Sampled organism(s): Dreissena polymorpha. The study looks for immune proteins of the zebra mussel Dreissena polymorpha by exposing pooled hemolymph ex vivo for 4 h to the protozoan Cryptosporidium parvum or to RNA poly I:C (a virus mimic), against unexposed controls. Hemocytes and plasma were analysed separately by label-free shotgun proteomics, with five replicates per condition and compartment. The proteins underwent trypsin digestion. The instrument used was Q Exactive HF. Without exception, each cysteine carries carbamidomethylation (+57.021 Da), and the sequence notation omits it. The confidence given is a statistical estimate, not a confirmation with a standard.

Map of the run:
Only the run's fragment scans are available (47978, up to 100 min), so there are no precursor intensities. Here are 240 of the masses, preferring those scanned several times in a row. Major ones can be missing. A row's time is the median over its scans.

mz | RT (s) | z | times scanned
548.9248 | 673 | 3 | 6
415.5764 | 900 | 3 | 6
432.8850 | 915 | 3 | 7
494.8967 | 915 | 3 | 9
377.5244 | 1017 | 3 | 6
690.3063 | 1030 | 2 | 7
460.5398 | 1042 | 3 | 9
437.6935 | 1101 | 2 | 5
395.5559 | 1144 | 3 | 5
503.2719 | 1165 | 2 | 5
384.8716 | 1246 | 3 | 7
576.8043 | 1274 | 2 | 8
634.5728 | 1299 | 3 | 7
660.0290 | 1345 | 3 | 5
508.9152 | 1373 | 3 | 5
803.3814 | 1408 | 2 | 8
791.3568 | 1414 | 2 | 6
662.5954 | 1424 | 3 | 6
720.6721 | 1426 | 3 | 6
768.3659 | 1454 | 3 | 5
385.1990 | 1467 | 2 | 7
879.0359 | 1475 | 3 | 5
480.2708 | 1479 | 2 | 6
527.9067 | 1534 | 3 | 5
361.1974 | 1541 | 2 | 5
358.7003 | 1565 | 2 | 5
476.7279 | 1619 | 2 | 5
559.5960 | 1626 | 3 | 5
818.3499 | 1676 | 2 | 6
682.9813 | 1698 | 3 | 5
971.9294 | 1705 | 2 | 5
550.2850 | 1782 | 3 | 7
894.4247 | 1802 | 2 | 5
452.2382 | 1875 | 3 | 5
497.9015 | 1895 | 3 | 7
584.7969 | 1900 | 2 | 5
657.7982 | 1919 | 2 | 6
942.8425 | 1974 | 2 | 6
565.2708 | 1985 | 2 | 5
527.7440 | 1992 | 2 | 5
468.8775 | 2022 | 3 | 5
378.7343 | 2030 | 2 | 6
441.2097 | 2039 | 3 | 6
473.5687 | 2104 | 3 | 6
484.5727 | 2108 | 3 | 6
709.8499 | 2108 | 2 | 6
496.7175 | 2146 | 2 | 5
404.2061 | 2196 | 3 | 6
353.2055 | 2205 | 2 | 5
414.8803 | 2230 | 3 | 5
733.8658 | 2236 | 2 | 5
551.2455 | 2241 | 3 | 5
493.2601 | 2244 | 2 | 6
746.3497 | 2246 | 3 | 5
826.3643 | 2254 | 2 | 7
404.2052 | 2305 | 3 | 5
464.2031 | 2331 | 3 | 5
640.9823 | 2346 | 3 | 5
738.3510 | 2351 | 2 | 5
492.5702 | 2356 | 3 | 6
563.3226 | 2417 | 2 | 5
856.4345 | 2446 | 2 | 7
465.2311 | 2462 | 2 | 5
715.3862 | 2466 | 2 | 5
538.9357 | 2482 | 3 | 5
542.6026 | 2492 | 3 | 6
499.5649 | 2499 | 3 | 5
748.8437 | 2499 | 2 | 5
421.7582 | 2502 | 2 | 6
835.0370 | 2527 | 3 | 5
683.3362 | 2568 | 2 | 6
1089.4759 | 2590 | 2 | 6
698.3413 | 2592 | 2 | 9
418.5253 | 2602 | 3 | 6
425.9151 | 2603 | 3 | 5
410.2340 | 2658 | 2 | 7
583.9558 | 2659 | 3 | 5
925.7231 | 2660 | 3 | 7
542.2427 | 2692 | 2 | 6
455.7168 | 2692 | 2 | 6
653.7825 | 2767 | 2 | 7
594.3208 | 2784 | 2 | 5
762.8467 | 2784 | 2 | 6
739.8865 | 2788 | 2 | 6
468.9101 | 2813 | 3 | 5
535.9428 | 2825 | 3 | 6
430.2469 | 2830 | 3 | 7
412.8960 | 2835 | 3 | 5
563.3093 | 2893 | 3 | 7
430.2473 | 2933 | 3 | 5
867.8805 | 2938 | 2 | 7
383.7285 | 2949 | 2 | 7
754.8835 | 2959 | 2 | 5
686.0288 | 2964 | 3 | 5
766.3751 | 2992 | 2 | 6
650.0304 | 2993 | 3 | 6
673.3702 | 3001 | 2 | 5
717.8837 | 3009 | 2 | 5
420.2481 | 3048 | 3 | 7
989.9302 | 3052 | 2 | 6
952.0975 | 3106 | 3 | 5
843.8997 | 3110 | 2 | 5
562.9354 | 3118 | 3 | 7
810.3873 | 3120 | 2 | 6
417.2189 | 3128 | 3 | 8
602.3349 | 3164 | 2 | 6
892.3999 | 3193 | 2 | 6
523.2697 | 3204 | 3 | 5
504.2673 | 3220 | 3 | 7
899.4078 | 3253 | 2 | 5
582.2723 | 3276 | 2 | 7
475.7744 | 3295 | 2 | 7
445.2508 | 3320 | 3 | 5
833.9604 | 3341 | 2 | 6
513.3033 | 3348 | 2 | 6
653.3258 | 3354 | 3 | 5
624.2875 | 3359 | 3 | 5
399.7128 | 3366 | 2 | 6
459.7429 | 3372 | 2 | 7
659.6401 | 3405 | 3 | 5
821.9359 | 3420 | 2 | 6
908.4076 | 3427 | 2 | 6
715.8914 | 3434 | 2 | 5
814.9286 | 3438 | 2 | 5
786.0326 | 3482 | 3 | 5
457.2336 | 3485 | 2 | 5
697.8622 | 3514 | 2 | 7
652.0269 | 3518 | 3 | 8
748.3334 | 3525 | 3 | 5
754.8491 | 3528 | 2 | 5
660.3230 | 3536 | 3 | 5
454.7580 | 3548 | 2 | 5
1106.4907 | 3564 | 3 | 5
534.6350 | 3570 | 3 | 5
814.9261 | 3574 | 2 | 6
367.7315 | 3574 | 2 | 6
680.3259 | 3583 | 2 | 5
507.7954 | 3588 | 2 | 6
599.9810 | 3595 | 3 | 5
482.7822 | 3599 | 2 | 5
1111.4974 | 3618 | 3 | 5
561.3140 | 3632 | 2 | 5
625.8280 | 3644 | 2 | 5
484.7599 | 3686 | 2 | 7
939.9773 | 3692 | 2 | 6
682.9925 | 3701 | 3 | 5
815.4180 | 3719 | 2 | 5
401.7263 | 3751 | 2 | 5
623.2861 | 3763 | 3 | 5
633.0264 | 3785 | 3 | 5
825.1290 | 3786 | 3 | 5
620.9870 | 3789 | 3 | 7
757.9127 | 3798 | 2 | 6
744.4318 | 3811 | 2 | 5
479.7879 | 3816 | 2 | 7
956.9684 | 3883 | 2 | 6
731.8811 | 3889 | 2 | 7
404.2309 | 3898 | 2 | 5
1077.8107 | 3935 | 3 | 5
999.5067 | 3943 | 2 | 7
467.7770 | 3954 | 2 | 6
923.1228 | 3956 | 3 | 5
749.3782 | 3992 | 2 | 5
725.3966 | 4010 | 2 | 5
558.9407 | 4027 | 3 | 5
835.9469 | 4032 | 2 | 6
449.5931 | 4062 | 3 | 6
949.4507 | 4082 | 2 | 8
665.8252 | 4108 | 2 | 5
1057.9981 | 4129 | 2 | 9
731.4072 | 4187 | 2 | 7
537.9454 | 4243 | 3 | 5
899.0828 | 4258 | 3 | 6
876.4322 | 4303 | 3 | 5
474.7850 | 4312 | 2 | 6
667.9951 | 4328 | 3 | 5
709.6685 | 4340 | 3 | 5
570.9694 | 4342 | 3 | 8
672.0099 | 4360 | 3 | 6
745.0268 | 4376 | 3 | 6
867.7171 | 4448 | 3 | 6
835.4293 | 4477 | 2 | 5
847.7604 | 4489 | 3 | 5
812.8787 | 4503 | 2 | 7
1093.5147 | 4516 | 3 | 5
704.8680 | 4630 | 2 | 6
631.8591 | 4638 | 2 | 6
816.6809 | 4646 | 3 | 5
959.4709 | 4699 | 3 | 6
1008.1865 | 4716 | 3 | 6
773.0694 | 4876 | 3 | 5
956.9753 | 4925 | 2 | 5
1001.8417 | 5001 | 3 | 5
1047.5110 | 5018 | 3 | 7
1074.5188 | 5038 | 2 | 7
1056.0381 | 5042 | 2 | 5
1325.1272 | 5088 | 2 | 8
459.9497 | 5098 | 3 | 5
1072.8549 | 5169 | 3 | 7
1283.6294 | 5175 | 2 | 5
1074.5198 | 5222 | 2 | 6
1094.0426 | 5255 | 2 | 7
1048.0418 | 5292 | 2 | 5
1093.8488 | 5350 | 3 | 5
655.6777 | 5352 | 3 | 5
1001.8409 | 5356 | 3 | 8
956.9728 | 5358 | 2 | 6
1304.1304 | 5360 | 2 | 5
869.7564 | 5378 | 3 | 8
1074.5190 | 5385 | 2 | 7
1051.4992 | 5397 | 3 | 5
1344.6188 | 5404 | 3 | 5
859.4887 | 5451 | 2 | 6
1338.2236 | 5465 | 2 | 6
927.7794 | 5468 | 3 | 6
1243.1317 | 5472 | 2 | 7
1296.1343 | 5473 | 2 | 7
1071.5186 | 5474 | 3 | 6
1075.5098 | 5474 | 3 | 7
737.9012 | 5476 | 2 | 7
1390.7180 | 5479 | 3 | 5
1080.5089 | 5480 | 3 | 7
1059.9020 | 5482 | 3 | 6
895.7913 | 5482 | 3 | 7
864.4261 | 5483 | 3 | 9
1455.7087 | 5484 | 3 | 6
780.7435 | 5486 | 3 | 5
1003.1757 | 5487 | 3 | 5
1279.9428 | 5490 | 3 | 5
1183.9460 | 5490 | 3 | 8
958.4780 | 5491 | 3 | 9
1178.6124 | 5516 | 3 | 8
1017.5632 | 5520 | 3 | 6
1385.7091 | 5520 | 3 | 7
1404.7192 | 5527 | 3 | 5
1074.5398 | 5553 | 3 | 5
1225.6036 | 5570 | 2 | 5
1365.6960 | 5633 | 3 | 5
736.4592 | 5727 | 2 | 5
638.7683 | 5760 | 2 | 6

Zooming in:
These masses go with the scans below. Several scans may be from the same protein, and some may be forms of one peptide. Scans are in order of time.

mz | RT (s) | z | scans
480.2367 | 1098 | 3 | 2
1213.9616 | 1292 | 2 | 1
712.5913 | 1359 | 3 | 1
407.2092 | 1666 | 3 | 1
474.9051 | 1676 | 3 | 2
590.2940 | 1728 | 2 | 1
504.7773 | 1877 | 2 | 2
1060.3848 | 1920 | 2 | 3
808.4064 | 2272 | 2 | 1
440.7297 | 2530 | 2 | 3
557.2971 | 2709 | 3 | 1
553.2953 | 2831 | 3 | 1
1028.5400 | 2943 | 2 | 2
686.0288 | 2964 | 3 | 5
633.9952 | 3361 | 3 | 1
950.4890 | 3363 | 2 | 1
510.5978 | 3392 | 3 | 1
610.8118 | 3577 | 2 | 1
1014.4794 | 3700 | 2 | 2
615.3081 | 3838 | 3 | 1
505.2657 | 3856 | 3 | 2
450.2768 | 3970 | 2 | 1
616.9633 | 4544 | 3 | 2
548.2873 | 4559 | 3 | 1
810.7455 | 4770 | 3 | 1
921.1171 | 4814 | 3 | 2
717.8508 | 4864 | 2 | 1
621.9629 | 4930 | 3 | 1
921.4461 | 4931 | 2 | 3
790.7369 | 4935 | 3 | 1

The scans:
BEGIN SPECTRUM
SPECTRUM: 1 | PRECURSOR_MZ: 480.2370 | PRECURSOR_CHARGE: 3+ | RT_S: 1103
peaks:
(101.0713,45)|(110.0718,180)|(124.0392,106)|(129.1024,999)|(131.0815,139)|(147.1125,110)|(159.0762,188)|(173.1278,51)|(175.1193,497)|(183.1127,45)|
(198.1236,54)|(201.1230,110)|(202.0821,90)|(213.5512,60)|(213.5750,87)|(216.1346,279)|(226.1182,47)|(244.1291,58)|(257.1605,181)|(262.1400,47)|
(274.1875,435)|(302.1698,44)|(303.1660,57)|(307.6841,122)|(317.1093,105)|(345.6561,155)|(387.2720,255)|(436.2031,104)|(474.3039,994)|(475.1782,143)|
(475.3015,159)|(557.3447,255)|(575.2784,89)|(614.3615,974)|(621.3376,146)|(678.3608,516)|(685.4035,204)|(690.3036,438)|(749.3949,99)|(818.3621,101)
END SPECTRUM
Call: SKSASNDAGM[+15.9949]SIVR
P(correct): 0.99
Other possibilities: none
Interpreted peaks: 474.3039: y4; 614.3615: y6-CH4SO; 678.3608: y6; 175.1193: y1; 690.3036: b7; 274.1875: y2; 216.1346: b2; 557.3447: y5-CH4SO; 387.2720: y3; 685.4035: y7-CH4SO; 159.0762: SA internal; 257.1605: y2-NH3; 345.6561: b7++; 621.3376: y5; 131.0815: SA-CO internal; 201.1230: SI internal; 317.1093: SND internal; 818.3621: b9; 749.3949: y7; 202.0821: SN internal; 575.2784: b6; 303.1660: b3; 198.1236: b2-H2O; 173.1278: SI-CO internal; 183.1127: SI-H2O internal; 302.1698: y5-H2O++

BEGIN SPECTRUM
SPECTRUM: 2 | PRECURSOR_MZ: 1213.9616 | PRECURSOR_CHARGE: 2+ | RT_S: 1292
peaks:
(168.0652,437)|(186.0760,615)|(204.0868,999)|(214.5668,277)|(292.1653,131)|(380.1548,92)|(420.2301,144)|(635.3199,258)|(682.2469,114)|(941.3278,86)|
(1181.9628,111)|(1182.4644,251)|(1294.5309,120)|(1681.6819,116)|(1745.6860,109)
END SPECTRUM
Call: YKCDDGSDQCQCM[+15.9949]QSQCIK
P(correct): 0.90
Other possibilities: none
Interpreted peaks: 635.3199: y5; 1182.4644: p-CH4SO++ iso1; 420.2301: y3; 292.1653: b2; 1294.5309: y10-CH4SO; 1681.6819: y14-CH4SO; 682.2469: b5; 1181.9628: p-CH4SO++; 1745.6860: y14; 941.3278: b8

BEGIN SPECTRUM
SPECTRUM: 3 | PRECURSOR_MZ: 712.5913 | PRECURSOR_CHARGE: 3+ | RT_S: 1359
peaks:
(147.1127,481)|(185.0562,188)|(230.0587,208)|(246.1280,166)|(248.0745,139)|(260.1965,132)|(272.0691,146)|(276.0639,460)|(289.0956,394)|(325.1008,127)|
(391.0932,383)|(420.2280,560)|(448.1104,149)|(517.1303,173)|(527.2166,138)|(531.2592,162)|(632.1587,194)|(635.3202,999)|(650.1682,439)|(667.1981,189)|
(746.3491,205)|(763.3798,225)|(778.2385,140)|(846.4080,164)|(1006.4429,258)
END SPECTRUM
Relative to scan 2, this peptide measures about 291.16 Da lighter. The peaks in common include scan 2's y3 and y5. Moved by the same mass: scan 2's b5 to 391.0932 (b3 here), b8 to 650.1682 (b6 here).
Call: CDDGSDQCQCM[+15.9949]QSQCIK
P(correct): 0.99
Other possibilities: none
Interpreted peaks: 635.3202: y5; 420.2280: y3; 147.1127: y1; 276.0639: b2; 650.1682: b6; 289.0956: QC internal; 391.0932: b3; 1006.4429: y8-CH4SO; 763.3798: y6; 746.3491: y6-NH3; 632.1587: b6-H2O; 517.1303: b5-H2O; 846.4080: y7-CH4SO; 531.2592: y4-NH3; 448.1104: b4; 778.2385: b7; 248.0745: a2; 527.2166: y8-NH3++; 260.1965: y2

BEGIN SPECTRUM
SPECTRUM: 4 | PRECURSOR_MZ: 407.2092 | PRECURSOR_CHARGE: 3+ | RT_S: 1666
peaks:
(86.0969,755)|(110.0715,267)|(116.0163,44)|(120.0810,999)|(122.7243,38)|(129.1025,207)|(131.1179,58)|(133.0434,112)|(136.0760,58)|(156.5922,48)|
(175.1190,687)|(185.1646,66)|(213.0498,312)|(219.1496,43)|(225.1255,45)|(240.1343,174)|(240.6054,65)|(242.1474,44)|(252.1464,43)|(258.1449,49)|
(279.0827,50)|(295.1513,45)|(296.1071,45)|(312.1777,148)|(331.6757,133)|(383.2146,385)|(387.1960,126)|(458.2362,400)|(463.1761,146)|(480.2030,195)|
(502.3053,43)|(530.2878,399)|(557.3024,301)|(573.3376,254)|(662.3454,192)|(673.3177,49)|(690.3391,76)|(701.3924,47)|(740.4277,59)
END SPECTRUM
Call: CYRPLFAHR
P(correct): 0.99
Other possibilities: none
Interpreted peaks: 120.0810: imm. F; 86.0969: imm. L/I; 175.1190: y1; 530.2878: y4; 383.2146: y3; 110.0715: imm. H; 480.2030: b3; 662.3454: a5; 312.1777: y2; 463.1761: b3-NH3; 133.0434: a1; 690.3391: b5; 240.6054: b3++; 740.4277: y6; 136.0760: imm. Y; 673.3177: b5-NH3; 156.5922: y2++; 295.1513: y2-NH3; 296.1071: a2

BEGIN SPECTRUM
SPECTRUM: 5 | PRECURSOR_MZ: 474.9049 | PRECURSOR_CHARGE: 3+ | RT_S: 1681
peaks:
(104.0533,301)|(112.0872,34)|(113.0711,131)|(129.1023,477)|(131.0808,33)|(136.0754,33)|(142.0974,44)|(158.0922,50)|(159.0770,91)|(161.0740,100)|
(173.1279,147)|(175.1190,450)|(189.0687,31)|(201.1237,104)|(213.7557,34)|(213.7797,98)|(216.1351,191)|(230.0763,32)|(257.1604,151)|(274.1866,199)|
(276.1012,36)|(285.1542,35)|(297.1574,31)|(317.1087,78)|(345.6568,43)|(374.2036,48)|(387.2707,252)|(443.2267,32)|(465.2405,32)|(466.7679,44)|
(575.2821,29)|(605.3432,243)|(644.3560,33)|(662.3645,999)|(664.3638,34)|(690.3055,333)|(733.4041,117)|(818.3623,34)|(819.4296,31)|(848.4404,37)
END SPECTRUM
Against scan 1, this peptide measures about 16.00 Da lighter. Recurring here: that scan's b2, b6, b7, b7++, b9, y1, y2 and y3. Shifted by that mass: scan 1's y5 to 605.3432, y6 to 662.3645, y7 to 733.4041.
Call: SKSASNDAGMSIVR
P(correct): 0.99
Other possibilities: none
Interpreted peaks: 662.3645: y6; 175.1190: y1; 690.3055: b7; 104.0533: imm. M; 387.2707: y3; 605.3432: y5; 274.1866: y2; 216.1351: b2; 257.1604: y2-NH3; 173.1279: SI-CO internal; 733.4041: y7; 201.1237: SI internal; 161.0740: GM-CO internal; 159.0770: SA internal; 317.1087: SND internal; 158.0922: y1-NH3; 374.2036: b4; 345.6568: b7++; 276.1012: GMS internal; 285.1542: b3-H2O; 818.3623: b9; 112.0872: imm. R-NH3; 644.3560: y6-H2O; 131.0808: SA-CO internal; 230.0763: ND internal; 443.2267: b5-H2O; 189.0687: GM internal; 575.2821: b6

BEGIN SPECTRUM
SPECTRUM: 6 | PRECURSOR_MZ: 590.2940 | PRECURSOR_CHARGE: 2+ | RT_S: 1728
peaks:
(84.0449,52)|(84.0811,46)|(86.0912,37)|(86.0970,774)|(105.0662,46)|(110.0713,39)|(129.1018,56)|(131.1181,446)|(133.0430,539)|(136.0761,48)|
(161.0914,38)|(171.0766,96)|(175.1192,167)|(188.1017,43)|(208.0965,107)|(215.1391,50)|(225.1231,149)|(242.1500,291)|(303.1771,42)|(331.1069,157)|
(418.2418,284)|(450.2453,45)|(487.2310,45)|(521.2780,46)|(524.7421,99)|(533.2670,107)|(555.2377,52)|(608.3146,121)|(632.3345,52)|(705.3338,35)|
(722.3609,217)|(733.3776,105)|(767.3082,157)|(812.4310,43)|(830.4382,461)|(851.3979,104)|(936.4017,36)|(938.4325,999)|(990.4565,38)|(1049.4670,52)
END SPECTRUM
Call: LQSENSAFQR
P(correct): 0.99
Other possibilities: none
Interpreted peaks: 938.4325: y8; 86.0970: imm. L/I; 242.1500: b2; 722.3609: y6; 175.1192: y1; 225.1231: b2-NH3; 608.3146: y5; 851.3979: y7; 524.7421: y9-H2O++; 1049.4670: y9-NH3; 555.2377: b5-NH3; 84.0449: imm. E-H2O; 521.2780: y4; 450.2453: y3; 303.1771: y2; 705.3338: y6-NH3
Likely interfering peptide: STCPTVDGVSR [z=2] - 418.2418: y4; 533.2670: y5; 632.3345: y6; 830.4382: y8

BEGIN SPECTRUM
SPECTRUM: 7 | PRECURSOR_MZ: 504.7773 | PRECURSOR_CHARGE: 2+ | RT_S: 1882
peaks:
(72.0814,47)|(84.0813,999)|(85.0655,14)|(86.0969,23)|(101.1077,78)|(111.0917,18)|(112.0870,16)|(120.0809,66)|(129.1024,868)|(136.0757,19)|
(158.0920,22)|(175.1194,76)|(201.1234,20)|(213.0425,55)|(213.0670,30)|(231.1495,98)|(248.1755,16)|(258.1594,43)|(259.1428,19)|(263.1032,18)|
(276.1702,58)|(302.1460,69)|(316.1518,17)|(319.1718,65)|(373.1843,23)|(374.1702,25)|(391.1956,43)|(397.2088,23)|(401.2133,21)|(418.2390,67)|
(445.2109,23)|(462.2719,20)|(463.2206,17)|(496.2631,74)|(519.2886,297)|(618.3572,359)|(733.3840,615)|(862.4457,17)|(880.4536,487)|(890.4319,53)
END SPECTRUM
Call: KFDVTVSGR
P(correct): 0.99
Other possibilities: none
Interpreted peaks: 84.0813: imm. K-NH3; 733.3840: y7; 880.4536: y8; 618.3572: y6; 519.2886: y5; 101.1077: a1; 175.1194: y1; 496.2631: p-NH3++; 302.1460: y3-NH3; 418.2390: y4; 120.0809: imm. F; 319.1718: y3; 276.1702: b2; 72.0814: imm. V; 258.1594: b2-H2O; 391.1956: b3; 374.1702: b3-NH3; 373.1843: b3-H2O; 158.0920: y1-NH3; 401.2133: y4-NH3; 201.1234: VT internal; 259.1428: b2-NH3; 263.1032: FD internal; 862.4457: y8-H2O; 463.2206: FDVT internal; 316.1518: DVT internal; 112.0870: imm. R-NH3; 248.1755: a2

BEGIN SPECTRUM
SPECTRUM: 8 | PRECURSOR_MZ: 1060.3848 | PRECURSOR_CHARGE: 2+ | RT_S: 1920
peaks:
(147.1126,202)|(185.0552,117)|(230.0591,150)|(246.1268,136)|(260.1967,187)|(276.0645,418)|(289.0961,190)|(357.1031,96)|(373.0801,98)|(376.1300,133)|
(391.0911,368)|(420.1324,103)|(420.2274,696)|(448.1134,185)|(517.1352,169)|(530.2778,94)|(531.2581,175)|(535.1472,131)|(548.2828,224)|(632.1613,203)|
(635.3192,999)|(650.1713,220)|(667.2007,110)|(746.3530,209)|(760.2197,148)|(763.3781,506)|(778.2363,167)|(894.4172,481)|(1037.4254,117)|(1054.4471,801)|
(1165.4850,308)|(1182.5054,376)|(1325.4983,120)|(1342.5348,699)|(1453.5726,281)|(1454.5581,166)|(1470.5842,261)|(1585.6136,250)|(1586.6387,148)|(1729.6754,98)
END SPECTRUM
Compared with scan 3, the neutral mass is about 16.00 Da lighter. Recurring here: scan 3's b4, b6, b7, y1, y2, y3, y5 and y6.
Call: CDDGSDQCQCMQSQCIK
P(correct): 0.99
Other possibilities: none
Interpreted peaks: 635.3192: y5; 1054.4471: y8; 1342.5348: y10; 420.2274: y3; 763.3781: y6; 894.4172: y7; 276.0645: b2; 1182.5054: y9; 391.0911: b3; 1165.4850: y9-NH3; 1453.5726: y11-NH3; 1470.5842: y11; 1585.6136: y12; 548.2828: y4; 650.1713: b6; 746.3530: y6-NH3; 632.1613: b6-H2O; 147.1126: y1; 289.0961: QC internal; 260.1967: y2; 448.1134: b4; 531.2581: y4-NH3; 517.1352: b5-H2O; 778.2363: b7; 760.2197: b7-H2O; 376.1300: SQC internal; 535.1472: b5; 1325.4983: y10-NH3; 1037.4254: y8-NH3; 1729.6754: y14; 373.0801: b3-H2O; 530.2778: y4-H2O

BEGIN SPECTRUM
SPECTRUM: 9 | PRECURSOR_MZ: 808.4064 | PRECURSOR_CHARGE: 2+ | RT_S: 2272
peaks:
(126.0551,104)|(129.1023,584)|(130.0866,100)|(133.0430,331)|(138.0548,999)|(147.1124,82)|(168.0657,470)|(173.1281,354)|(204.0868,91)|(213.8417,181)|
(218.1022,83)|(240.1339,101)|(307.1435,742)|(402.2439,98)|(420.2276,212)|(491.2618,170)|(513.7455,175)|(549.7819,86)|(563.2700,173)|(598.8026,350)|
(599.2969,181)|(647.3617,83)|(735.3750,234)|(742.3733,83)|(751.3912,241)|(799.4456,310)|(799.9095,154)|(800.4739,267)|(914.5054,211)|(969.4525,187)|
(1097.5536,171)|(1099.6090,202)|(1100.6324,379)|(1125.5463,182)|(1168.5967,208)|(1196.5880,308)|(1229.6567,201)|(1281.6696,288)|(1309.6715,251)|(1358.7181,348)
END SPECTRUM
Call: SICSHLRDGVALCK
P(correct): 0.90
Other possibilities: none
Interpreted peaks: 307.1435: y2; 129.1023: y1-H2O; 173.1281: a2; 598.8026: b11++; 133.0430: imm. C(cam); 1196.5880: b11; 1281.6696: a12; 1309.6715: b12; 420.2276: y3; 1168.5967: a11; 969.4525: b8; 1125.5463: b10; 513.7455: b9++; 563.2700: b10++; 1097.5536: a10; 491.2618: y4; 130.0866: y1-NH3; 647.3617: y6; 147.1124: y1

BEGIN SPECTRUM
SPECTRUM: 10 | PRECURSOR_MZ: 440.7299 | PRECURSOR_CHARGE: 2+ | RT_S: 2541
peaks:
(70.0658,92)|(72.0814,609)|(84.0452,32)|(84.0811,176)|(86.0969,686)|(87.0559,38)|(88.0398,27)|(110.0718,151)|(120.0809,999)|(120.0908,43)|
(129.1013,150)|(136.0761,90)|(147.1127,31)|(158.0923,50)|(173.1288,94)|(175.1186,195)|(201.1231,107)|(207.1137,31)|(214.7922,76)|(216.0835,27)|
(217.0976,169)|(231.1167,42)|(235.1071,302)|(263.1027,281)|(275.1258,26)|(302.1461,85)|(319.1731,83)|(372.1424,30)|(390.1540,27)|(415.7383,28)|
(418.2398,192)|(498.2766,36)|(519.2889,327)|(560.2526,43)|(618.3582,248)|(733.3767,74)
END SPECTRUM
Compared with scan 7, the neutral mass is about 128.09 Da lighter. The peaks in common include that scan's y1, y3, y4, y5, y6 and y7. Shifted by that mass: that scan's b3 to 263.1027 (b2 here).
Call: FDVTVSGR
P(correct): 0.99
Other possibilities: none
Interpreted peaks: 120.0809: imm. F; 72.0814: imm. V; 519.2889: y5; 235.1071: a2; 263.1027: b2; 618.3582: y6; 175.1186: y1; 418.2398: y4; 201.1231: VT internal; 173.1288: VT-CO internal; 302.1461: y3-NH3; 319.1731: y3; 733.3767: y7; 158.0923: y1-NH3; 88.0398: imm. D

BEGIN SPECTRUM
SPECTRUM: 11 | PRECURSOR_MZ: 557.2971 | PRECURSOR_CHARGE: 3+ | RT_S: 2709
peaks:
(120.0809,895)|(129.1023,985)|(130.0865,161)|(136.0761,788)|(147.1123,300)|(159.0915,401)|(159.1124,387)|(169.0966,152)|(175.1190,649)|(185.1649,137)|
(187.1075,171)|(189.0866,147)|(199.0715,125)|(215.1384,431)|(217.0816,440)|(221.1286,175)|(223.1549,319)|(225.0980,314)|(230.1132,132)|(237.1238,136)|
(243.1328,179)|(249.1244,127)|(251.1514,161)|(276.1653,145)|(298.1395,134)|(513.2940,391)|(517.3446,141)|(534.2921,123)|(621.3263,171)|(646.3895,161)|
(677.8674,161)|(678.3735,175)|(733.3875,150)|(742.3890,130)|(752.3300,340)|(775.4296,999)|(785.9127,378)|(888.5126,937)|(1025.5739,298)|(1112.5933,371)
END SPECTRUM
Call: VSELESHIEELKTR
P(correct): 0.99
Other possibilities: none
Interpreted peaks: 775.4296: y6; 888.5126: y7; 175.1190: y1; 217.0816: SE internal; 215.1384: EL-CO internal; 513.2940: y8++; 159.1124: a2; 785.9127: y13++; 1112.5933: y9; 223.1549: HI-CO internal; 225.0980: SH internal; 1025.5739: y8; 243.1328: EL internal; 678.3735: y11++ iso1; 187.1075: b2; 621.3263: y10++; 251.1514: HI internal; 646.3895: y5; 677.8674: y11++; 169.0966: b2-H2O; 733.3875: y12-H2O++; 189.0866: SE-CO internal; 276.1653: y2; 517.3446: y4; 298.1395: b3-H2O; 742.3890: y12++; 199.0715: SE-H2O internal

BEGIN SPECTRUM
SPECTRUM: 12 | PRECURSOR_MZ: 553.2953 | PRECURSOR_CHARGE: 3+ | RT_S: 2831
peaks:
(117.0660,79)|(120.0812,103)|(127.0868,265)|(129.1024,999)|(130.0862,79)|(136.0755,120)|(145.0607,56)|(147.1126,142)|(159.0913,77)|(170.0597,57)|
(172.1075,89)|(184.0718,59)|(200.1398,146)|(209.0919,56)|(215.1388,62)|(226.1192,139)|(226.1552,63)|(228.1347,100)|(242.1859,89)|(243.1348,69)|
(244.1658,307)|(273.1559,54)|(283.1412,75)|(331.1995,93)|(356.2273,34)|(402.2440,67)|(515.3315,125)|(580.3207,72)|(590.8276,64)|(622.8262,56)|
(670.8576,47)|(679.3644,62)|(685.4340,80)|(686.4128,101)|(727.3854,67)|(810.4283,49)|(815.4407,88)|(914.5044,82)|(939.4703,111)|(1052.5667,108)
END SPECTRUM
Call: GSGVLKIEM[+15.9949]FYNRK
P(correct): 0.90
Other possibilities: none
Interpreted peaks: 129.1024: y1-H2O; 147.1126: y1; 136.0755: imm. Y; 939.4703: y7-CH4SO; 120.0812: imm. F; 117.0660: a2; 130.0862: y1-NH3; 283.1412: b4-H2O; 580.3207: y4; 727.3854: y5; 590.8276: y9-CH4SO++; 679.3644: y10++; 184.0718: b3-H2O; 145.0607: b2; 622.8262: y9++; 810.4283: y6-CH4SO; 670.8576: y10-NH3++

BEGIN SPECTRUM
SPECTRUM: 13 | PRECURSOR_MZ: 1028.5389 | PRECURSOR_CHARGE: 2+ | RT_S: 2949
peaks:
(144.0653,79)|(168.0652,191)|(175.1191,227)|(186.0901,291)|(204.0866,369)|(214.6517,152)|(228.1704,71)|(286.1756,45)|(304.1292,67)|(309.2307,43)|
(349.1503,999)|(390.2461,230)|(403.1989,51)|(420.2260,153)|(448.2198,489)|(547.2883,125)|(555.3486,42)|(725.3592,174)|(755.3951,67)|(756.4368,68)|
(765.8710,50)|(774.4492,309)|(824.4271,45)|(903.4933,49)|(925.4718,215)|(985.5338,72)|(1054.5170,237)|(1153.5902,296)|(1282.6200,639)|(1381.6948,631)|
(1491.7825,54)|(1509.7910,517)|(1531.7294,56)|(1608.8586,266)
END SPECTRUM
Call: ANYVVKVEVETVGYDSKR
P(correct): 0.99
Other possibilities: none
Interpreted peaks: 349.1503: b3; 1282.6200: y11; 1381.6948: y12; 1509.7910: y13; 448.2198: b4; 774.4492: b7; 1153.5902: y10; 186.0901: b2; 1608.8586: y14; 1054.5170: y9; 390.2461: y3; 175.1191: y1; 925.4718: y8; 725.3592: y6; 420.2260: a4; 547.2883: b5; 985.5338: b9-NH3; 228.1704: VK internal; 756.4368: b7-H2O; 755.3951: y13++; 1491.7825: y13-H2O; 903.4933: b8; 824.4271: y7

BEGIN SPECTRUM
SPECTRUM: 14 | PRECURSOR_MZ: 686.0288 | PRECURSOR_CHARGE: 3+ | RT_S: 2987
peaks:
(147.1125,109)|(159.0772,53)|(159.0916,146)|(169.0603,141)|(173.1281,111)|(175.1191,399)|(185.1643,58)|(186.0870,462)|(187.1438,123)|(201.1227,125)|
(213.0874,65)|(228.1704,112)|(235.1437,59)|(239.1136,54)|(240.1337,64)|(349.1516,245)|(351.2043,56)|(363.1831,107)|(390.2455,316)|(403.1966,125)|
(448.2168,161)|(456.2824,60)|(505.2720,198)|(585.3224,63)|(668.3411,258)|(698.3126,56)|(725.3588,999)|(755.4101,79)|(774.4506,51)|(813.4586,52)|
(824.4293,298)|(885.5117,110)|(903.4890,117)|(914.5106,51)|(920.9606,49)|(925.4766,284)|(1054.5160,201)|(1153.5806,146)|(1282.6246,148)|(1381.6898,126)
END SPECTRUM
Same neutral mass as scan 13, at another charge. Recurring here: scan 13's y6, y7, y8, y9, y10, y11, y12 and y13++.
Call: ANYVVKVEVETVGYDSKR
P(correct): 0.99
Other possibilities: none
Interpreted peaks: 725.3588: y6; 186.0870: b2; 175.1191: y1; 390.2455: y3; 824.4293: y7; 925.4766: y8; 668.3411: y5; 349.1516: b3; 1054.5160: y9; 505.2720: y4; 448.2168: b4; 1282.6246: y11; 1153.5806: y10; 169.0603: b2-NH3; 1381.6898: y12; 201.1227: TV internal; 903.4890: b8; 228.1704: VK internal; 173.1281: TV-CO internal; 363.1831: y6++; 755.4101: y13++; 456.2824: VKVE internal; 774.4506: b7

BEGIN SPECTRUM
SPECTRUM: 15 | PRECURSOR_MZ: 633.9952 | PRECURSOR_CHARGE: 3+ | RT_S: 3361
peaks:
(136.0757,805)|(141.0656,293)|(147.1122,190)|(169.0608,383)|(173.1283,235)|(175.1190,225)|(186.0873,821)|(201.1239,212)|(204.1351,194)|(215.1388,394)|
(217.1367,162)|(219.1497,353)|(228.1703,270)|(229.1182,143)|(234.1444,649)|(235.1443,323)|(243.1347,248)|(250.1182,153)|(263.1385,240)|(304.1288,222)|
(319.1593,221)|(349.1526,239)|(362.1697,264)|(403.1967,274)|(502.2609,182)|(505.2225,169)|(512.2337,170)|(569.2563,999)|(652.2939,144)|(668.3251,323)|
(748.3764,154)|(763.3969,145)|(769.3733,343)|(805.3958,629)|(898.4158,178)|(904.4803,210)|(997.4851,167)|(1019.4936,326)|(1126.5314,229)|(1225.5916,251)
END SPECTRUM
Relative to scan 13, this peptide measures about 156.10 Da lighter. The peaks in common include scan 13's b2 and b3. Shifted by that mass: that scan's y3 to 234.1444 (y2 here), y6 to 569.2563 (y5 here), y7 to 668.3251 (y6 here), y8 to 769.3733 (y7 here), y9 to 898.4158 (y8 here).
Call: ANYVVKVEVETVGYDSK
P(correct): 0.99
Other possibilities: none
Interpreted peaks: 569.2563: y5; 186.0873: b2; 136.0757: imm. Y; 234.1444: y2; 169.0608: b2-NH3; 769.3733: y7; 235.1443: YV-CO internal; 668.3251: y6; 228.1703: VK internal; 1225.5916: y11; 263.1385: YV internal; 349.1526: b3; 173.1283: TV-CO internal; 1126.5314: y10; 201.1239: TV internal; 147.1122: y1; 898.4158: y8; 512.2337: y4; 997.4851: y9; 229.1182: VE internal

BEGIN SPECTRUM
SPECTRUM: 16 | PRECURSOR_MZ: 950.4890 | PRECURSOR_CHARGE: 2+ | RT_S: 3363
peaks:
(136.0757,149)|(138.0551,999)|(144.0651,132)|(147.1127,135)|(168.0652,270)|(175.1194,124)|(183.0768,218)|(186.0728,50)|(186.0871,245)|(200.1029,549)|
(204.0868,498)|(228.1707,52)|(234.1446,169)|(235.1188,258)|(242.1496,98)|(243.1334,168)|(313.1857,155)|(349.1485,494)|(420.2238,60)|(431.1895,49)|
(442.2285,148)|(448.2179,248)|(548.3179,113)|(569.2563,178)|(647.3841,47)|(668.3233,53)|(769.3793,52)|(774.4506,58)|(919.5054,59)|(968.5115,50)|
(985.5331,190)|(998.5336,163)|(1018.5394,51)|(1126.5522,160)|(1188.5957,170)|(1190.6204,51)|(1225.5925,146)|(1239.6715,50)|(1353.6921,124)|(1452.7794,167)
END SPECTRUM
The same neutral mass as scan 15, at another charge and at about the same time. The peaks in common include that scan's b2, b3, y1, y2, y5, y6, y7 and y11.
Call: ANYVVKVEVETVGYDSK
P(correct): 0.99
Other possibilities: none
Interpreted peaks: 349.1485: b3; 448.2179: b4; 186.0871: b2; 985.5331: b9-NH3; 569.2563: y5; 234.1446: y2; 136.0757: imm. Y; 1225.5925: y11; 147.1127: y1; 1353.6921: y12; 420.2238: a4; 774.4506: b7; 668.3233: y6; 769.3793: y7; 431.1895: b4-NH3

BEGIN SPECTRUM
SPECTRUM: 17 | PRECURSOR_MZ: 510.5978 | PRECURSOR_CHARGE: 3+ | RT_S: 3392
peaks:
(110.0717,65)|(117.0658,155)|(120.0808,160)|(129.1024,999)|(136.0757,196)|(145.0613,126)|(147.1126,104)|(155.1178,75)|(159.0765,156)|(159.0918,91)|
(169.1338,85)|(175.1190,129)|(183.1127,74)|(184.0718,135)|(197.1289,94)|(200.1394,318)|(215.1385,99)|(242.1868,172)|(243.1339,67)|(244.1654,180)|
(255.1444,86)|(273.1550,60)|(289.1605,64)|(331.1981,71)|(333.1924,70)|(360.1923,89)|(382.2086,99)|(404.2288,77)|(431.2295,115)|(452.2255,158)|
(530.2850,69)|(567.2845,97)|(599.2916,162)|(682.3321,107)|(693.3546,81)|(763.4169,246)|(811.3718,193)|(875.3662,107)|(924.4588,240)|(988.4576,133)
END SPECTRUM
Compared with scan 12, the neutral mass is about 128.09 Da lighter. The peaks in common include scan 12's b2. Moved by the same mass: that scan's y4 to 452.2255 (y3 here), y5 to 599.2916 (y4 here).
Call: GSGVLKIEM[+15.9949]FYNR
P(correct): 0.99
Other possibilities: none
Interpreted peaks: 924.4588: y7-CH4SO; 136.0757: imm. Y; 811.3718: y6-CH4SO; 599.2916: y4; 120.0808: imm. F; 452.2255: y3; 117.0658: a2; 184.0718: b3-H2O; 988.4576: y7; 175.1190: y1; 145.0613: b2; 682.3321: y5-CH4SO; 875.3662: y6; 693.3546: y11++; 289.1605: y2

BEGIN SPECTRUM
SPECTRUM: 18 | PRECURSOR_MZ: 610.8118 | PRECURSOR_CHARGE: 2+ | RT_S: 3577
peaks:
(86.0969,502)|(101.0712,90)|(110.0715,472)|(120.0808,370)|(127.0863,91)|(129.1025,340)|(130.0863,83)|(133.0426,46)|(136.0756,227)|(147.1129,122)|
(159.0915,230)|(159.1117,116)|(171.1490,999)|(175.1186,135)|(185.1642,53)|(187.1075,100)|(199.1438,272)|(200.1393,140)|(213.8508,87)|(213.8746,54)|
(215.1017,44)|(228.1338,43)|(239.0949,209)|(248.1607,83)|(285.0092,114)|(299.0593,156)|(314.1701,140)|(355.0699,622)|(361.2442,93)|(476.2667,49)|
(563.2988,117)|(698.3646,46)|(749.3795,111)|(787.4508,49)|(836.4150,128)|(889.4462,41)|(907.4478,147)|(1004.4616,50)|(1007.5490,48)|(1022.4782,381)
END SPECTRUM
Call: VVDASWSDLTK
P(correct): 0.99
Other possibilities: none
Interpreted peaks: 171.1490: a2; 86.0969: imm. L/I; 1022.4782: y9; 129.1025: y1-H2O; 199.1438: b2; 159.0915: imm. W; 907.4478: y8; 314.1701: b3; 836.4150: y7; 147.1129: y1; 563.2988: y5; 749.3795: y6; 187.1075: VD-CO internal; 361.2442: y3; 130.0863: y1-NH3; 248.1607: y2; 1004.4616: y9-H2O; 476.2667: y4; 215.1017: VD internal; 889.4462: y8-H2O

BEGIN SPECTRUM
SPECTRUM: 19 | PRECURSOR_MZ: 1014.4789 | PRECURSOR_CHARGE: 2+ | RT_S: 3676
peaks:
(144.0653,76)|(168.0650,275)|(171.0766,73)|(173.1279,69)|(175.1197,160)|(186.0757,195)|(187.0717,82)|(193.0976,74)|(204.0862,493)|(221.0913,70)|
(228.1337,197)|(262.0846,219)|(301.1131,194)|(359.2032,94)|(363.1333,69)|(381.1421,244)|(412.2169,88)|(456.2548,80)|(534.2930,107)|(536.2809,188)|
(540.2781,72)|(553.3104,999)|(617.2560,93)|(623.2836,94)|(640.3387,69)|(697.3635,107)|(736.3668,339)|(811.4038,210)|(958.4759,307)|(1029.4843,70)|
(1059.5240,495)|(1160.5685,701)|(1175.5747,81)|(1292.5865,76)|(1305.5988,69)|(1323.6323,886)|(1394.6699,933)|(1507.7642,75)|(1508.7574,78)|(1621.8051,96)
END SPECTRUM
Call: GYGENLAYTTFNGSPPPSR
P(correct): 0.99
Other possibilities: none
Interpreted peaks: 553.3104: y5; 1394.6699: y13; 1323.6323: y12; 1160.5685: y11; 1059.5240: y10; 958.4759: y9; 811.4038: y8; 228.1337: NL internal; 301.1131: GEN internal; 536.2809: y5-NH3; 175.1197: y1; 697.3635: y7; 1621.8051: y15; 359.2032: y3; 617.2560: b6-NH3; 187.0717: GE internal; 456.2548: y4; 1508.7574: y14 iso1; 1507.7642: y14; 193.0976: a2; 221.0913: b2; 640.3387: y6

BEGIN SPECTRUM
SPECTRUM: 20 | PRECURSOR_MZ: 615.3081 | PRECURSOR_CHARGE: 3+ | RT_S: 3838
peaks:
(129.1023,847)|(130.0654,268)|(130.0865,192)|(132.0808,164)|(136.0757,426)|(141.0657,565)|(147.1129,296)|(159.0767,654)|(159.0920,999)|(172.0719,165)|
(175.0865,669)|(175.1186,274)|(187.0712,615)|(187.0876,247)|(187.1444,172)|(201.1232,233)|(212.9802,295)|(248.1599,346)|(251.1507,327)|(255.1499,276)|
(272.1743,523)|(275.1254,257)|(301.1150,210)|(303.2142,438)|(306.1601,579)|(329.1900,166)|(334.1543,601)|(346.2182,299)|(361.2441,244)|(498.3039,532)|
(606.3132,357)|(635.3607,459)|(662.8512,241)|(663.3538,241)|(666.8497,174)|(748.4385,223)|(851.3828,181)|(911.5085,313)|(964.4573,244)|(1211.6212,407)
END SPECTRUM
Call: GEFWLGNEYIHHLTK
P(correct): 0.99
Other possibilities: none
Interpreted peaks: 159.0920: imm. W; 129.1023: y1-H2O; 159.0767: a2; 187.0712: b2; 334.1543: FW internal; 306.1601: FW-CO internal; 498.3039: y4; 635.3607: y5; 136.0757: imm. Y; 1211.6212: y10; 606.3132: y10++; 248.1599: y2; 251.1507: IH internal; 911.5085: y7; 147.1129: y1; 275.1254: HH internal; 361.2441: y3; 663.3538: y11++ iso1; 662.8512: y11++; 748.4385: y6; 301.1150: GNE internal; 130.0865: y1-NH3; 172.0719: GN internal

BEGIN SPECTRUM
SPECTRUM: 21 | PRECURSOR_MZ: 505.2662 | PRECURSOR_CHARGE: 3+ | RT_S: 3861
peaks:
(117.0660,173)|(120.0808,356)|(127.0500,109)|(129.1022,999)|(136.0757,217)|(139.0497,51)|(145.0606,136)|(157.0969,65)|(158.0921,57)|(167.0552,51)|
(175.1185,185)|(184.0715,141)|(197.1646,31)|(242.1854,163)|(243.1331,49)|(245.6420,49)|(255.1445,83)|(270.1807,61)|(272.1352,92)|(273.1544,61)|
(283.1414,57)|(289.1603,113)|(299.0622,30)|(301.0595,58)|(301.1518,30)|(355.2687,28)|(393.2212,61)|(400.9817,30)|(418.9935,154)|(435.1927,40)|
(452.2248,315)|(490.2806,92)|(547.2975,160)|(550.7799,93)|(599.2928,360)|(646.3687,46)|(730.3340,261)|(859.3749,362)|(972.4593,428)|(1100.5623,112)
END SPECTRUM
Against scan 17, this peptide measures about 15.99 Da lighter. Recurring here: scan 17's b2, y1, y2, y3 and y4. Moved by the same mass: scan 17's y6 to 859.3749, y7 to 972.4593.
Call: GSGVLKIEMFYNR
P(correct): 0.99
Other possibilities: none
Interpreted peaks: 129.1022: GV-CO internal; 972.4593: y7; 859.3749: y6; 599.2928: y4; 120.0808: imm. F; 452.2248: y3; 730.3340: y5; 136.0757: imm. Y; 175.1185: y1; 117.0660: a2; 242.1854: LK internal; 184.0715: b3-H2O; 145.0606: b2; 289.1603: y2; 1100.5623: y8; 127.0500: b2-H2O; 550.7799: y8++; 272.1352: y2-NH3; 157.0969: GV internal; 270.1807: GVL internal; 273.1544: a4; 158.0921: y1-NH3; 283.1414: b4-H2O; 243.1331: IE internal; 301.1518: b4; 355.2687: LKI internal

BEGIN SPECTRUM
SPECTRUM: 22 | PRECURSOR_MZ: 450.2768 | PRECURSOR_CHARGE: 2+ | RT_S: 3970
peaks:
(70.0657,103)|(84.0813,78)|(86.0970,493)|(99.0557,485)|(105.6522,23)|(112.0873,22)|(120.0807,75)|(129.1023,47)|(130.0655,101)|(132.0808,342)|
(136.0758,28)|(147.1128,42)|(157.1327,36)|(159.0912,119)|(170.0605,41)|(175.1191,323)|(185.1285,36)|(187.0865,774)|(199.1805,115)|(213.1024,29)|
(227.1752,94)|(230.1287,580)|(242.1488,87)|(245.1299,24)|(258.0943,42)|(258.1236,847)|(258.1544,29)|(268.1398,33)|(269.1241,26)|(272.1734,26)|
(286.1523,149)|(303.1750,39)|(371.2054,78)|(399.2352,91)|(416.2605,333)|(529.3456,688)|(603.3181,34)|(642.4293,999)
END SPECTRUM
Call: AWLIIQR
P(correct): 0.99
Other possibilities: none
Interpreted peaks: 642.4293: y5; 258.1236: b2; 529.3456: y4; 230.1287: a2; 86.0970: imm. L/I; 416.2605: y3; 175.1191: y1; 286.1523: y2-NH3; 159.0912: imm. W; 199.1805: LI-CO internal; 227.1752: LI internal; 399.2352: y3-NH3; 242.1488: IQ internal; 371.2054: b3; 303.1750: y2; 112.0873: imm. R-NH3

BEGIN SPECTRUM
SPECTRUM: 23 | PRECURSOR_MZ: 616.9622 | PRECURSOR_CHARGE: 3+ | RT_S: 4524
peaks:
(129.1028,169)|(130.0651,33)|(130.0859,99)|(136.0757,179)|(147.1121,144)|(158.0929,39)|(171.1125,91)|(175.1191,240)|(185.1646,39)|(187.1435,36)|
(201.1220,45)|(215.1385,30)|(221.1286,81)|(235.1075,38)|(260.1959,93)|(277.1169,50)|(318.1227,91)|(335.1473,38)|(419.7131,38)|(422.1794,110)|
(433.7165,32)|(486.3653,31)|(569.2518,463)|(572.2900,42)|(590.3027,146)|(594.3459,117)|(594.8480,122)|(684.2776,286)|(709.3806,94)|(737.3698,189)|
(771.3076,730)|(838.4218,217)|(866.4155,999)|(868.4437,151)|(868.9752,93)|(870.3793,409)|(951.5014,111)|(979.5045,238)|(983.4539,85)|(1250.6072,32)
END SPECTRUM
Call: GRGAFTFEIVSDFSCR
P(correct): 0.99
Other possibilities: none
Interpreted peaks: 866.4155: b8; 771.3076: y6; 569.2518: y4; 870.3793: y7; 684.2776: y5; 175.1191: y1; 979.5045: b9; 838.4218: a8; 737.3698: b7; 590.3027: b6; 951.5014: a9; 422.1794: y3; 709.3806: a7; 318.1227: y2-NH3; 983.4539: y8; 277.1169: FE internal; 572.2900: b6-H2O; 158.0929: y1-NH3; 235.1075: FS internal; 335.1473: y2; 433.7165: b8++

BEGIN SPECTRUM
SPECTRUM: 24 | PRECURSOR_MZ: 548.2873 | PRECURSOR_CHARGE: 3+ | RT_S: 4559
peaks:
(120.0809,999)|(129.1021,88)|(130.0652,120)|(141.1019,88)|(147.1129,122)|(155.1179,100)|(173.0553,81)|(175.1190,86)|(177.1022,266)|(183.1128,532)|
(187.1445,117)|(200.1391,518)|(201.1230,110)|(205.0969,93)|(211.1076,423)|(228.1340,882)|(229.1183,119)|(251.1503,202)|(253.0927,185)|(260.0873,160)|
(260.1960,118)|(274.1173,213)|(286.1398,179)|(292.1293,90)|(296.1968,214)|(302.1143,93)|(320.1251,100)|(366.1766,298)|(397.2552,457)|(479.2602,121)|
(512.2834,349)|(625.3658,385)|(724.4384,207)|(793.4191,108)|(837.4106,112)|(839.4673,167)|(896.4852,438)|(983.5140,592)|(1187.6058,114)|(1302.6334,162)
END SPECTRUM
Call: LNIDGFSGDVIDHLK
P(correct): 0.99
Other possibilities: none
Interpreted peaks: 120.0809: imm. F; 228.1340: b2; 983.5140: y9; 200.1391: a2; 397.2552: y3; 896.4852: y8; 211.1076: b2-NH3; 625.3658: y5; 512.2834: y4; 366.1766: IDH internal; 177.1022: GF-CO internal; 274.1173: GFS-H2O internal; 724.4384: y6; 251.1503: HL internal; 253.0927: DH internal; 286.1398: IDG internal; 839.4673: y7; 1302.6334: y12; 260.0873: SGD internal; 147.1129: y1; 479.2602: IDHL internal; 229.1183: ID internal; 260.1960: y2; 1187.6058: y11; 201.1230: ID-CO internal; 320.1251: DGF internal; 205.0969: GF internal; 292.1293: GFS internal; 129.1021: y1-H2O; 173.0553: DG internal

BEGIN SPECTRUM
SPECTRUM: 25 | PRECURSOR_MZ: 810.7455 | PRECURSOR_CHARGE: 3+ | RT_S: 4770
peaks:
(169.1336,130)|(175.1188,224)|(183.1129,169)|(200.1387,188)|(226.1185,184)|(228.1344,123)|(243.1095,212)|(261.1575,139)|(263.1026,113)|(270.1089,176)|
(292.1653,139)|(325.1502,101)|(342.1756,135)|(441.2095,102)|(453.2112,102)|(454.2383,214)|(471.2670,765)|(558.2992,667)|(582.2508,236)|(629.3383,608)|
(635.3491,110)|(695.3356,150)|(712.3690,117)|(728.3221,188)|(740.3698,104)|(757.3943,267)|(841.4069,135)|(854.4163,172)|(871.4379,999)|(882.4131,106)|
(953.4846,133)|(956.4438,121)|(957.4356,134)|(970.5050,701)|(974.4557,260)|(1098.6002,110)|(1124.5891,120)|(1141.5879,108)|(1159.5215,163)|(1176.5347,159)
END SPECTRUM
Call: QVNQELFDMALK[+43.0058]VNQASPAQR
P(correct): 0.90
Other possibilities: none
Interpreted peaks: 871.4379: y8; 471.2670: y4; 970.5050: y9; 558.2992: y5; 629.3383: y6; 757.3943: y7; 974.4557: b8; 582.2508: b5-NH3; 175.1188: y1; 454.2383: y4-NH3; 243.1095: NQ internal; 200.1387: a2; 854.4163: y8-NH3; 1176.5347: b10; 695.3356: b6-NH3; 261.1575: LF internal; 342.1756: b3; 957.4356: b8-NH3; 953.4846: y9-NH3; 228.1344: b2; 956.4438: b8-H2O; 1124.5891: y10-NH3; 712.3690: b6; 263.1026: FD internal; 740.3698: y7-NH3; 453.2112: b4-NH3; 325.1502: b3-NH3

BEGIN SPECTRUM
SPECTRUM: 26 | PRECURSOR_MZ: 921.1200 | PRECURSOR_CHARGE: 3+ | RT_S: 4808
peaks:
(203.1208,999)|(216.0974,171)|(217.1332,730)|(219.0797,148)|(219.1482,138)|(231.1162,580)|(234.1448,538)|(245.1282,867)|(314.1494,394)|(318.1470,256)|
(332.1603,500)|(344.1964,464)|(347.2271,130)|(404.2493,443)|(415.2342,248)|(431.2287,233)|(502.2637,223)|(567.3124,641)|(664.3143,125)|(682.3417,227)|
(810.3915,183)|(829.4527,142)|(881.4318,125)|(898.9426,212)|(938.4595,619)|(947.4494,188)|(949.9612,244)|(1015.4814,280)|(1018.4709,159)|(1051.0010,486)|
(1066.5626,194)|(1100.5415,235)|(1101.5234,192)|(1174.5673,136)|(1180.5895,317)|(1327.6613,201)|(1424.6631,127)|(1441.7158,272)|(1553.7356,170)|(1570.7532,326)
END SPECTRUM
Call: VMSPFVAMTNIENFNKGAQDYGLSK
P(correct): 0.99
Other possibilities: none
Interpreted peaks: 203.1208: a2; 245.1282: PF internal; 217.1332: PF-CO internal; 567.3124: y5; 938.4595: y9; 231.1162: b2; 234.1448: y2; 332.1603: SPF internal; 1051.0010: y19++; 344.1964: PFV internal; 404.2493: y4; 314.1494: SPF-H2O internal; 1570.7532: y14; 1180.5895: y11; 1015.4814: y18++; 1441.7158: y13; 318.1470: b3; 415.2342: PFVA internal; 949.9612: y17++; 1100.5415: y20++; 431.2287: SPFV internal; 682.3417: y6; 1327.6613: y12; 1066.5626: y10; 810.3915: y7; 216.0974: TN internal; 1553.7356: y14-NH3; 219.0797: MS internal; 1174.5673: b11-NH3; 347.2271: y3; 1424.6631: y13-NH3; 881.4318: y8

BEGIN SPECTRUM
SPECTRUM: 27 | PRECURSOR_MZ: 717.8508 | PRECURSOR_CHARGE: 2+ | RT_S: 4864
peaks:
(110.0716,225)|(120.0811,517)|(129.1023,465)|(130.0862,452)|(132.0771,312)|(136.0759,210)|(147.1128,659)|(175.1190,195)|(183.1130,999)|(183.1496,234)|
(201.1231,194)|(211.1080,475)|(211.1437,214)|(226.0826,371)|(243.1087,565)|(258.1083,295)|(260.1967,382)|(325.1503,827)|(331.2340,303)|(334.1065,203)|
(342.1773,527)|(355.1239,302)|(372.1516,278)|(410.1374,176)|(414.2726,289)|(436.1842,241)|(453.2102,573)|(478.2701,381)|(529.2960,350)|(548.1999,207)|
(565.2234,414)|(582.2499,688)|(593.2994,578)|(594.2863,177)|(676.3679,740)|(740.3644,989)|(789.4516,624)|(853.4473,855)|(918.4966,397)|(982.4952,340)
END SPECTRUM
Call: [-17.0265]-QVNQELFDM[+15.9949]ALK
P(correct): 0.99
Other possibilities: none
Interpreted peaks: 183.1130: a2; 740.3644: y6; 853.4473: y7; 325.1503: b3; 676.3679: y6-CH4SO; 582.2499: b5; 147.1128: y1; 789.4516: y7-CH4SO; 593.2994: y5; 453.2102: b4; 243.1087: NQ internal; 342.1773: VNQ internal; 120.0811: imm. F; 211.1080: b2; 129.1023: y1-H2O; 130.0862: y1-NH3; 565.2234: b5-NH3; 918.4966: y8-CH4SO; 260.1967: y2; 478.2701: y4; 529.2960: y5-CH4SO; 982.4952: y8; 331.2340: y3; 258.1083: QE internal; 414.2726: y4-CH4SO; 372.1516: NQE internal; 436.1842: b4-NH3; 334.1065: DM[+15.9949]A internal; 410.1374: FDM[+15.9949] internal

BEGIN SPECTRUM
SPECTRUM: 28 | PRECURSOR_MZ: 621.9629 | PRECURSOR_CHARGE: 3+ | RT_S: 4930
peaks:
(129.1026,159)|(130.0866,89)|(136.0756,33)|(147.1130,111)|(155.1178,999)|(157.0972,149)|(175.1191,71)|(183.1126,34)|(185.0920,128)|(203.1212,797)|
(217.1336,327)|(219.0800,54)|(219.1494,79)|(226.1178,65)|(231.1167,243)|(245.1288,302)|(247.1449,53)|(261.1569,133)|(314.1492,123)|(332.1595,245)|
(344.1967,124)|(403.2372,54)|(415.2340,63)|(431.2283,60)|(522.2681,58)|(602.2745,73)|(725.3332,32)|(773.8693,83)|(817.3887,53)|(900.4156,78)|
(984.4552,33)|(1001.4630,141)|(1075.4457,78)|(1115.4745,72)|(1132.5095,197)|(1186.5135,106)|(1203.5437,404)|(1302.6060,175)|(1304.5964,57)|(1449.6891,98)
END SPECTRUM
Call: VMSPFVAMTNIENFNK, carrying a sodium ion in place of a proton (+21.982 Da) at an undetermined site
P(correct): 0.90
Other possibilities: none
Interpreted peaks: 203.1212: a2; 1203.5437: y10; 217.1336: PF-CO internal; 245.1288: PF internal; 332.1595: SPF internal; 231.1167: b2; 1132.5095: y9; 1302.6060: y11; 129.1026: y1-H2O; 157.0972: SP-CO internal; 1001.4630: y8; 261.1569: y2; 185.0920: SP internal; 344.1967: PFV internal; 314.1492: SPF-H2O internal; 147.1130: y1; 1186.5135: y10-NH3; 1449.6891: y12; 130.0866: y1-NH3; 773.8693: y13++; 219.1494: FV-CO internal; 900.4156: y7; 602.2745: y10++; 1115.4745: y9-NH3; 415.2340: PFVA internal; 431.2283: SPFV internal; 522.2681: y4; 219.0800: MS internal; 247.1449: FV internal; 817.3887: y14++; 984.4552: y8-NH3; 725.3332: y12++

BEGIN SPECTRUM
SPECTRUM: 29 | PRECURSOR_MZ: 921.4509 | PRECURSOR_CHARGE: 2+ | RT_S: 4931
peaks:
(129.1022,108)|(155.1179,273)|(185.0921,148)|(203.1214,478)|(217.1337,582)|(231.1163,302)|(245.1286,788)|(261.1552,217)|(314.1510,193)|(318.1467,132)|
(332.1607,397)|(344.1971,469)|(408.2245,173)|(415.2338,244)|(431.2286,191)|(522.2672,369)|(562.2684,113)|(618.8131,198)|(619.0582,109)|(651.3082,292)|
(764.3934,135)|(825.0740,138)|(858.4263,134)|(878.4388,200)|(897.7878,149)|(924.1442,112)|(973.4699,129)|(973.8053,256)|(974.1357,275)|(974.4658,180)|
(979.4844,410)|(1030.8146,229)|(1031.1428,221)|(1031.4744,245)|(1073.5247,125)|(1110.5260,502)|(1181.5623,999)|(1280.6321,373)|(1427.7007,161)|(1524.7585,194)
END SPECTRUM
Relative to scan 28, the neutral mass is about 21.98 Da lighter. Recurring here: that scan's b2, y2 and y4. Shifted by that mass: that scan's y7 to 878.4388, y8 to 979.4844, y9 to 1110.5260, y10 to 1181.5623, y11 to 1280.6321.
Call: VMSPFVAMTNIENFNK
P(correct): 0.99
Other possibilities: none
Interpreted peaks: 1181.5623: y10; 245.1286: PF internal; 217.1337: PF-CO internal; 1110.5260: y9; 203.1214: a2; 344.1971: PFV internal; 979.4844: y8; 332.1607: SPF internal; 1280.6321: y11; 522.2672: y4; 231.1163: b2; 651.3082: y5; 415.2338: PFVA internal; 261.1552: y2; 878.4388: y7; 1524.7585: y13; 314.1510: SPF-H2O internal; 431.2286: SPFV internal; 408.2245: y3; 1427.7007: y12; 185.0921: SP internal; 764.3934: y6; 318.1467: b3; 562.2684: b5; 129.1022: y1-H2O

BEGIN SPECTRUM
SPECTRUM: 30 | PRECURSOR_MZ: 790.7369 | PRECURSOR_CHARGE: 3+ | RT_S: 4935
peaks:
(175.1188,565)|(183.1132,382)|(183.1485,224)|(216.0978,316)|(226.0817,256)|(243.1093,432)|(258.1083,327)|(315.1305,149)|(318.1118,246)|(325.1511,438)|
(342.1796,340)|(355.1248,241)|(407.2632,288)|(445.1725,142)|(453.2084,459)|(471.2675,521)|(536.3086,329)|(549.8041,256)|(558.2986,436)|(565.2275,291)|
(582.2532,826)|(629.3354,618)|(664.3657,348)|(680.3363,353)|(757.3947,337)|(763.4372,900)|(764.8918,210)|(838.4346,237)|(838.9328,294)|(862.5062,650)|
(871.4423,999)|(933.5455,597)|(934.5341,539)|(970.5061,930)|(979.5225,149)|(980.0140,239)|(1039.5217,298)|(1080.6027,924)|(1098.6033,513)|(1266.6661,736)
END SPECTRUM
Against scan 25, the neutral mass is about 60.03 Da lighter. Shared peaks include that scan's y1, y4, y5, y6, y7, y8 and y9.
Call: [-17.0265]-QVNQELFDMALKVNQASPAQR
P(correct): 0.99
Other possibilities: none
Interpreted peaks: 871.4423: y8; 970.5061: y9; 582.2532: b5; 629.3354: y6; 175.1188: y1; 471.2675: y4; 1098.6033: y10; 453.2084: b4; 325.1511: b3; 558.2986: y5; 243.1093: NQ internal; 183.1132: a2; 342.1796: VNQ internal; 757.3947: y7; 258.1083: QE internal; 838.9328: y15++ iso1; 565.2275: b5-NH3; 549.8041: y10++; 318.1118: DMA internal; 838.4346: y15++; 764.8918: y14++
Likely interfering peptide: VSQGEFAVVQEFLK [z=2] - 407.2632: y3; 536.3086: y4; 664.3657: y5; 763.4372: y6; 862.5062: y7; 933.5455: y8; 1080.6027: y9; 1266.6661: y11

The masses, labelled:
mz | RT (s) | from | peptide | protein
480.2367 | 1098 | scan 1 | SKSASNDAGM[+15.9949]SIVR | Alpha-macroglobulin receptor-binding domain-containing protein (A0A9D4DN83)
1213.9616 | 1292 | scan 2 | YKCDDGSDQCQCM[+15.9949]QSQCIK | Alpha-macroglobulin receptor-binding domain-containing protein (A0A9D4DN83)
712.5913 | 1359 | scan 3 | CDDGSDQCQCM[+15.9949]QSQCIK | Alpha-macroglobulin receptor-binding domain-containing protein (A0A9D4DN83)
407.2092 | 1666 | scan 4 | CYRPLFAHR | Uncharacterized protein (A0A9D4F405)
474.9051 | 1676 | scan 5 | SKSASNDAGMSIVR | Alpha-macroglobulin receptor-binding domain-containing protein (A0A9D4DN83)
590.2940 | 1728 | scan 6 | LQSENSAFQR | Fibrinogen C-terminal domain-containing protein (A0A9D4EXU6)
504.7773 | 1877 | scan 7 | KFDVTVSGR | Alpha-macroglobulin receptor-binding domain-containing protein (A0A9D4DN83)
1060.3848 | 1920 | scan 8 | CDDGSDQCQCMQSQCIK | Alpha-macroglobulin receptor-binding domain-containing protein (A0A9D4DN83)
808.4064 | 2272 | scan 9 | SICSHLRDGVALCK | Calponin-homology (CH) domain-containing protein (A0A9D4S1G5)
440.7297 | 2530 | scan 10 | FDVTVSGR | Alpha-macroglobulin receptor-binding domain-containing protein (A0A9D4DN83)
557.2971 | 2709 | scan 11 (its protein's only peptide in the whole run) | VSELESHIEELKTR | Uncharacterized protein (A0A9D4QX75) (rests on one peptide)
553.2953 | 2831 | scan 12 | GSGVLKIEM[+15.9949]FYNRK | Alpha-macroglobulin receptor-binding domain-containing protein (A0A9D4DN83)
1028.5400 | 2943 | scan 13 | ANYVVKVEVETVGYDSKR | Alpha-macroglobulin receptor-binding domain-containing protein (A0A9D4DN83)
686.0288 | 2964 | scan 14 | ANYVVKVEVETVGYDSKR | Alpha-macroglobulin receptor-binding domain-containing protein (A0A9D4DN83)
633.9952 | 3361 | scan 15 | ANYVVKVEVETVGYDSK | Alpha-macroglobulin receptor-binding domain-containing protein (A0A9D4DN83)
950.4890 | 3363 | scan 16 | ANYVVKVEVETVGYDSK | Alpha-macroglobulin receptor-binding domain-containing protein (A0A9D4DN83)
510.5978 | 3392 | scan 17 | GSGVLKIEM[+15.9949]FYNR | Alpha-macroglobulin receptor-binding domain-containing protein (A0A9D4DN83)
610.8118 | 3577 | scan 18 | VVDASWSDLTK | Uncharacterized protein (A0A9D4IT59)
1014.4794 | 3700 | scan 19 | GYGENLAYTTFNGSPPPSR | SCP domain-containing protein (A0A9D4DN97)
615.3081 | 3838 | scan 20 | GEFWLGNEYIHHLTK | Fibrinogen C-terminal domain-containing protein (A0A9D4EXU6)
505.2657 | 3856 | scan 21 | GSGVLKIEMFYNR | Alpha-macroglobulin receptor-binding domain-containing protein (A0A9D4DN83)
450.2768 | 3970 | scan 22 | AWLIIQR | Fibrinogen C-terminal domain-containing protein (A0A9D4EXU6)
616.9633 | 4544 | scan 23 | GRGAFTFEIVSDFSCR | Uncharacterized protein (A0A9D4F405)
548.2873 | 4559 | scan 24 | LNIDGFSGDVIDHLK | Fibrinogen C-terminal domain-containing protein (A0A9D4EXU6)
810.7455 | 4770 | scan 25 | QVNQELFDMALK[+43.0058]VNQASPAQR | Alpha-macroglobulin receptor-binding domain-containing protein (A0A9D4DN83)
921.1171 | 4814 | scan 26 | VMSPFVAMTNIENFNKGAQDYGLSK | Calponin-homology (CH) domain-containing protein (A0A9D4S1G5)
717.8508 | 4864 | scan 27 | [-17.0265]-QVNQELFDM[+15.9949]ALK | Alpha-macroglobulin receptor-binding domain-containing protein (A0A9D4DN83)
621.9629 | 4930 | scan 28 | VMSPFVAMTNIENFNK with a sodium ion in place of a proton (+21.982 Da); the site is not settled | Calponin-homology (CH) domain-containing protein (A0A9D4S1G5)
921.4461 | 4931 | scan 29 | VMSPFVAMTNIENFNK | Calponin-homology (CH) domain-containing protein (A0A9D4S1G5)
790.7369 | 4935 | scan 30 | [-17.0265]-QVNQELFDMALKVNQASPAQR | Alpha-macroglobulin receptor-binding domain-containing protein (A0A9D4DN83)

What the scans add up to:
- Scans 1, 2, 3, 5, 7, 8, 10, 12, 13, 14, 15, 16, 17, 21, 25, 27 and 30: 11 peptides of Alpha-macroglobulin receptor-binding domain-containing protein (DPMN_187016, A0A9D4DN83). These scans cover residues 12-34, 115-128, 226-265 and 286-303 of its 332 residues.
- Scans 4 and 23: 2 peptides of Uncharacterized protein (DPMN_144867, A0A9D4F405). These scans cover residues 125-149 of its 250 residues.
- Scans 6, 20, 22 and 24: 4 peptides of Fibrinogen C-terminal domain-containing protein (DPMN_165562, A0A9D4EXU6). These scans cover residues 178-187, 236-242, 266-280 and 316-330 of its 406 residues.
- Scans 9, 26, 28 and 29: 3 peptides of Calponin-homology (CH) domain-containing protein (DPMN_010357, A0A9D4S1G5). These scans cover residues 58-71 and 91-115 of its 166 residues.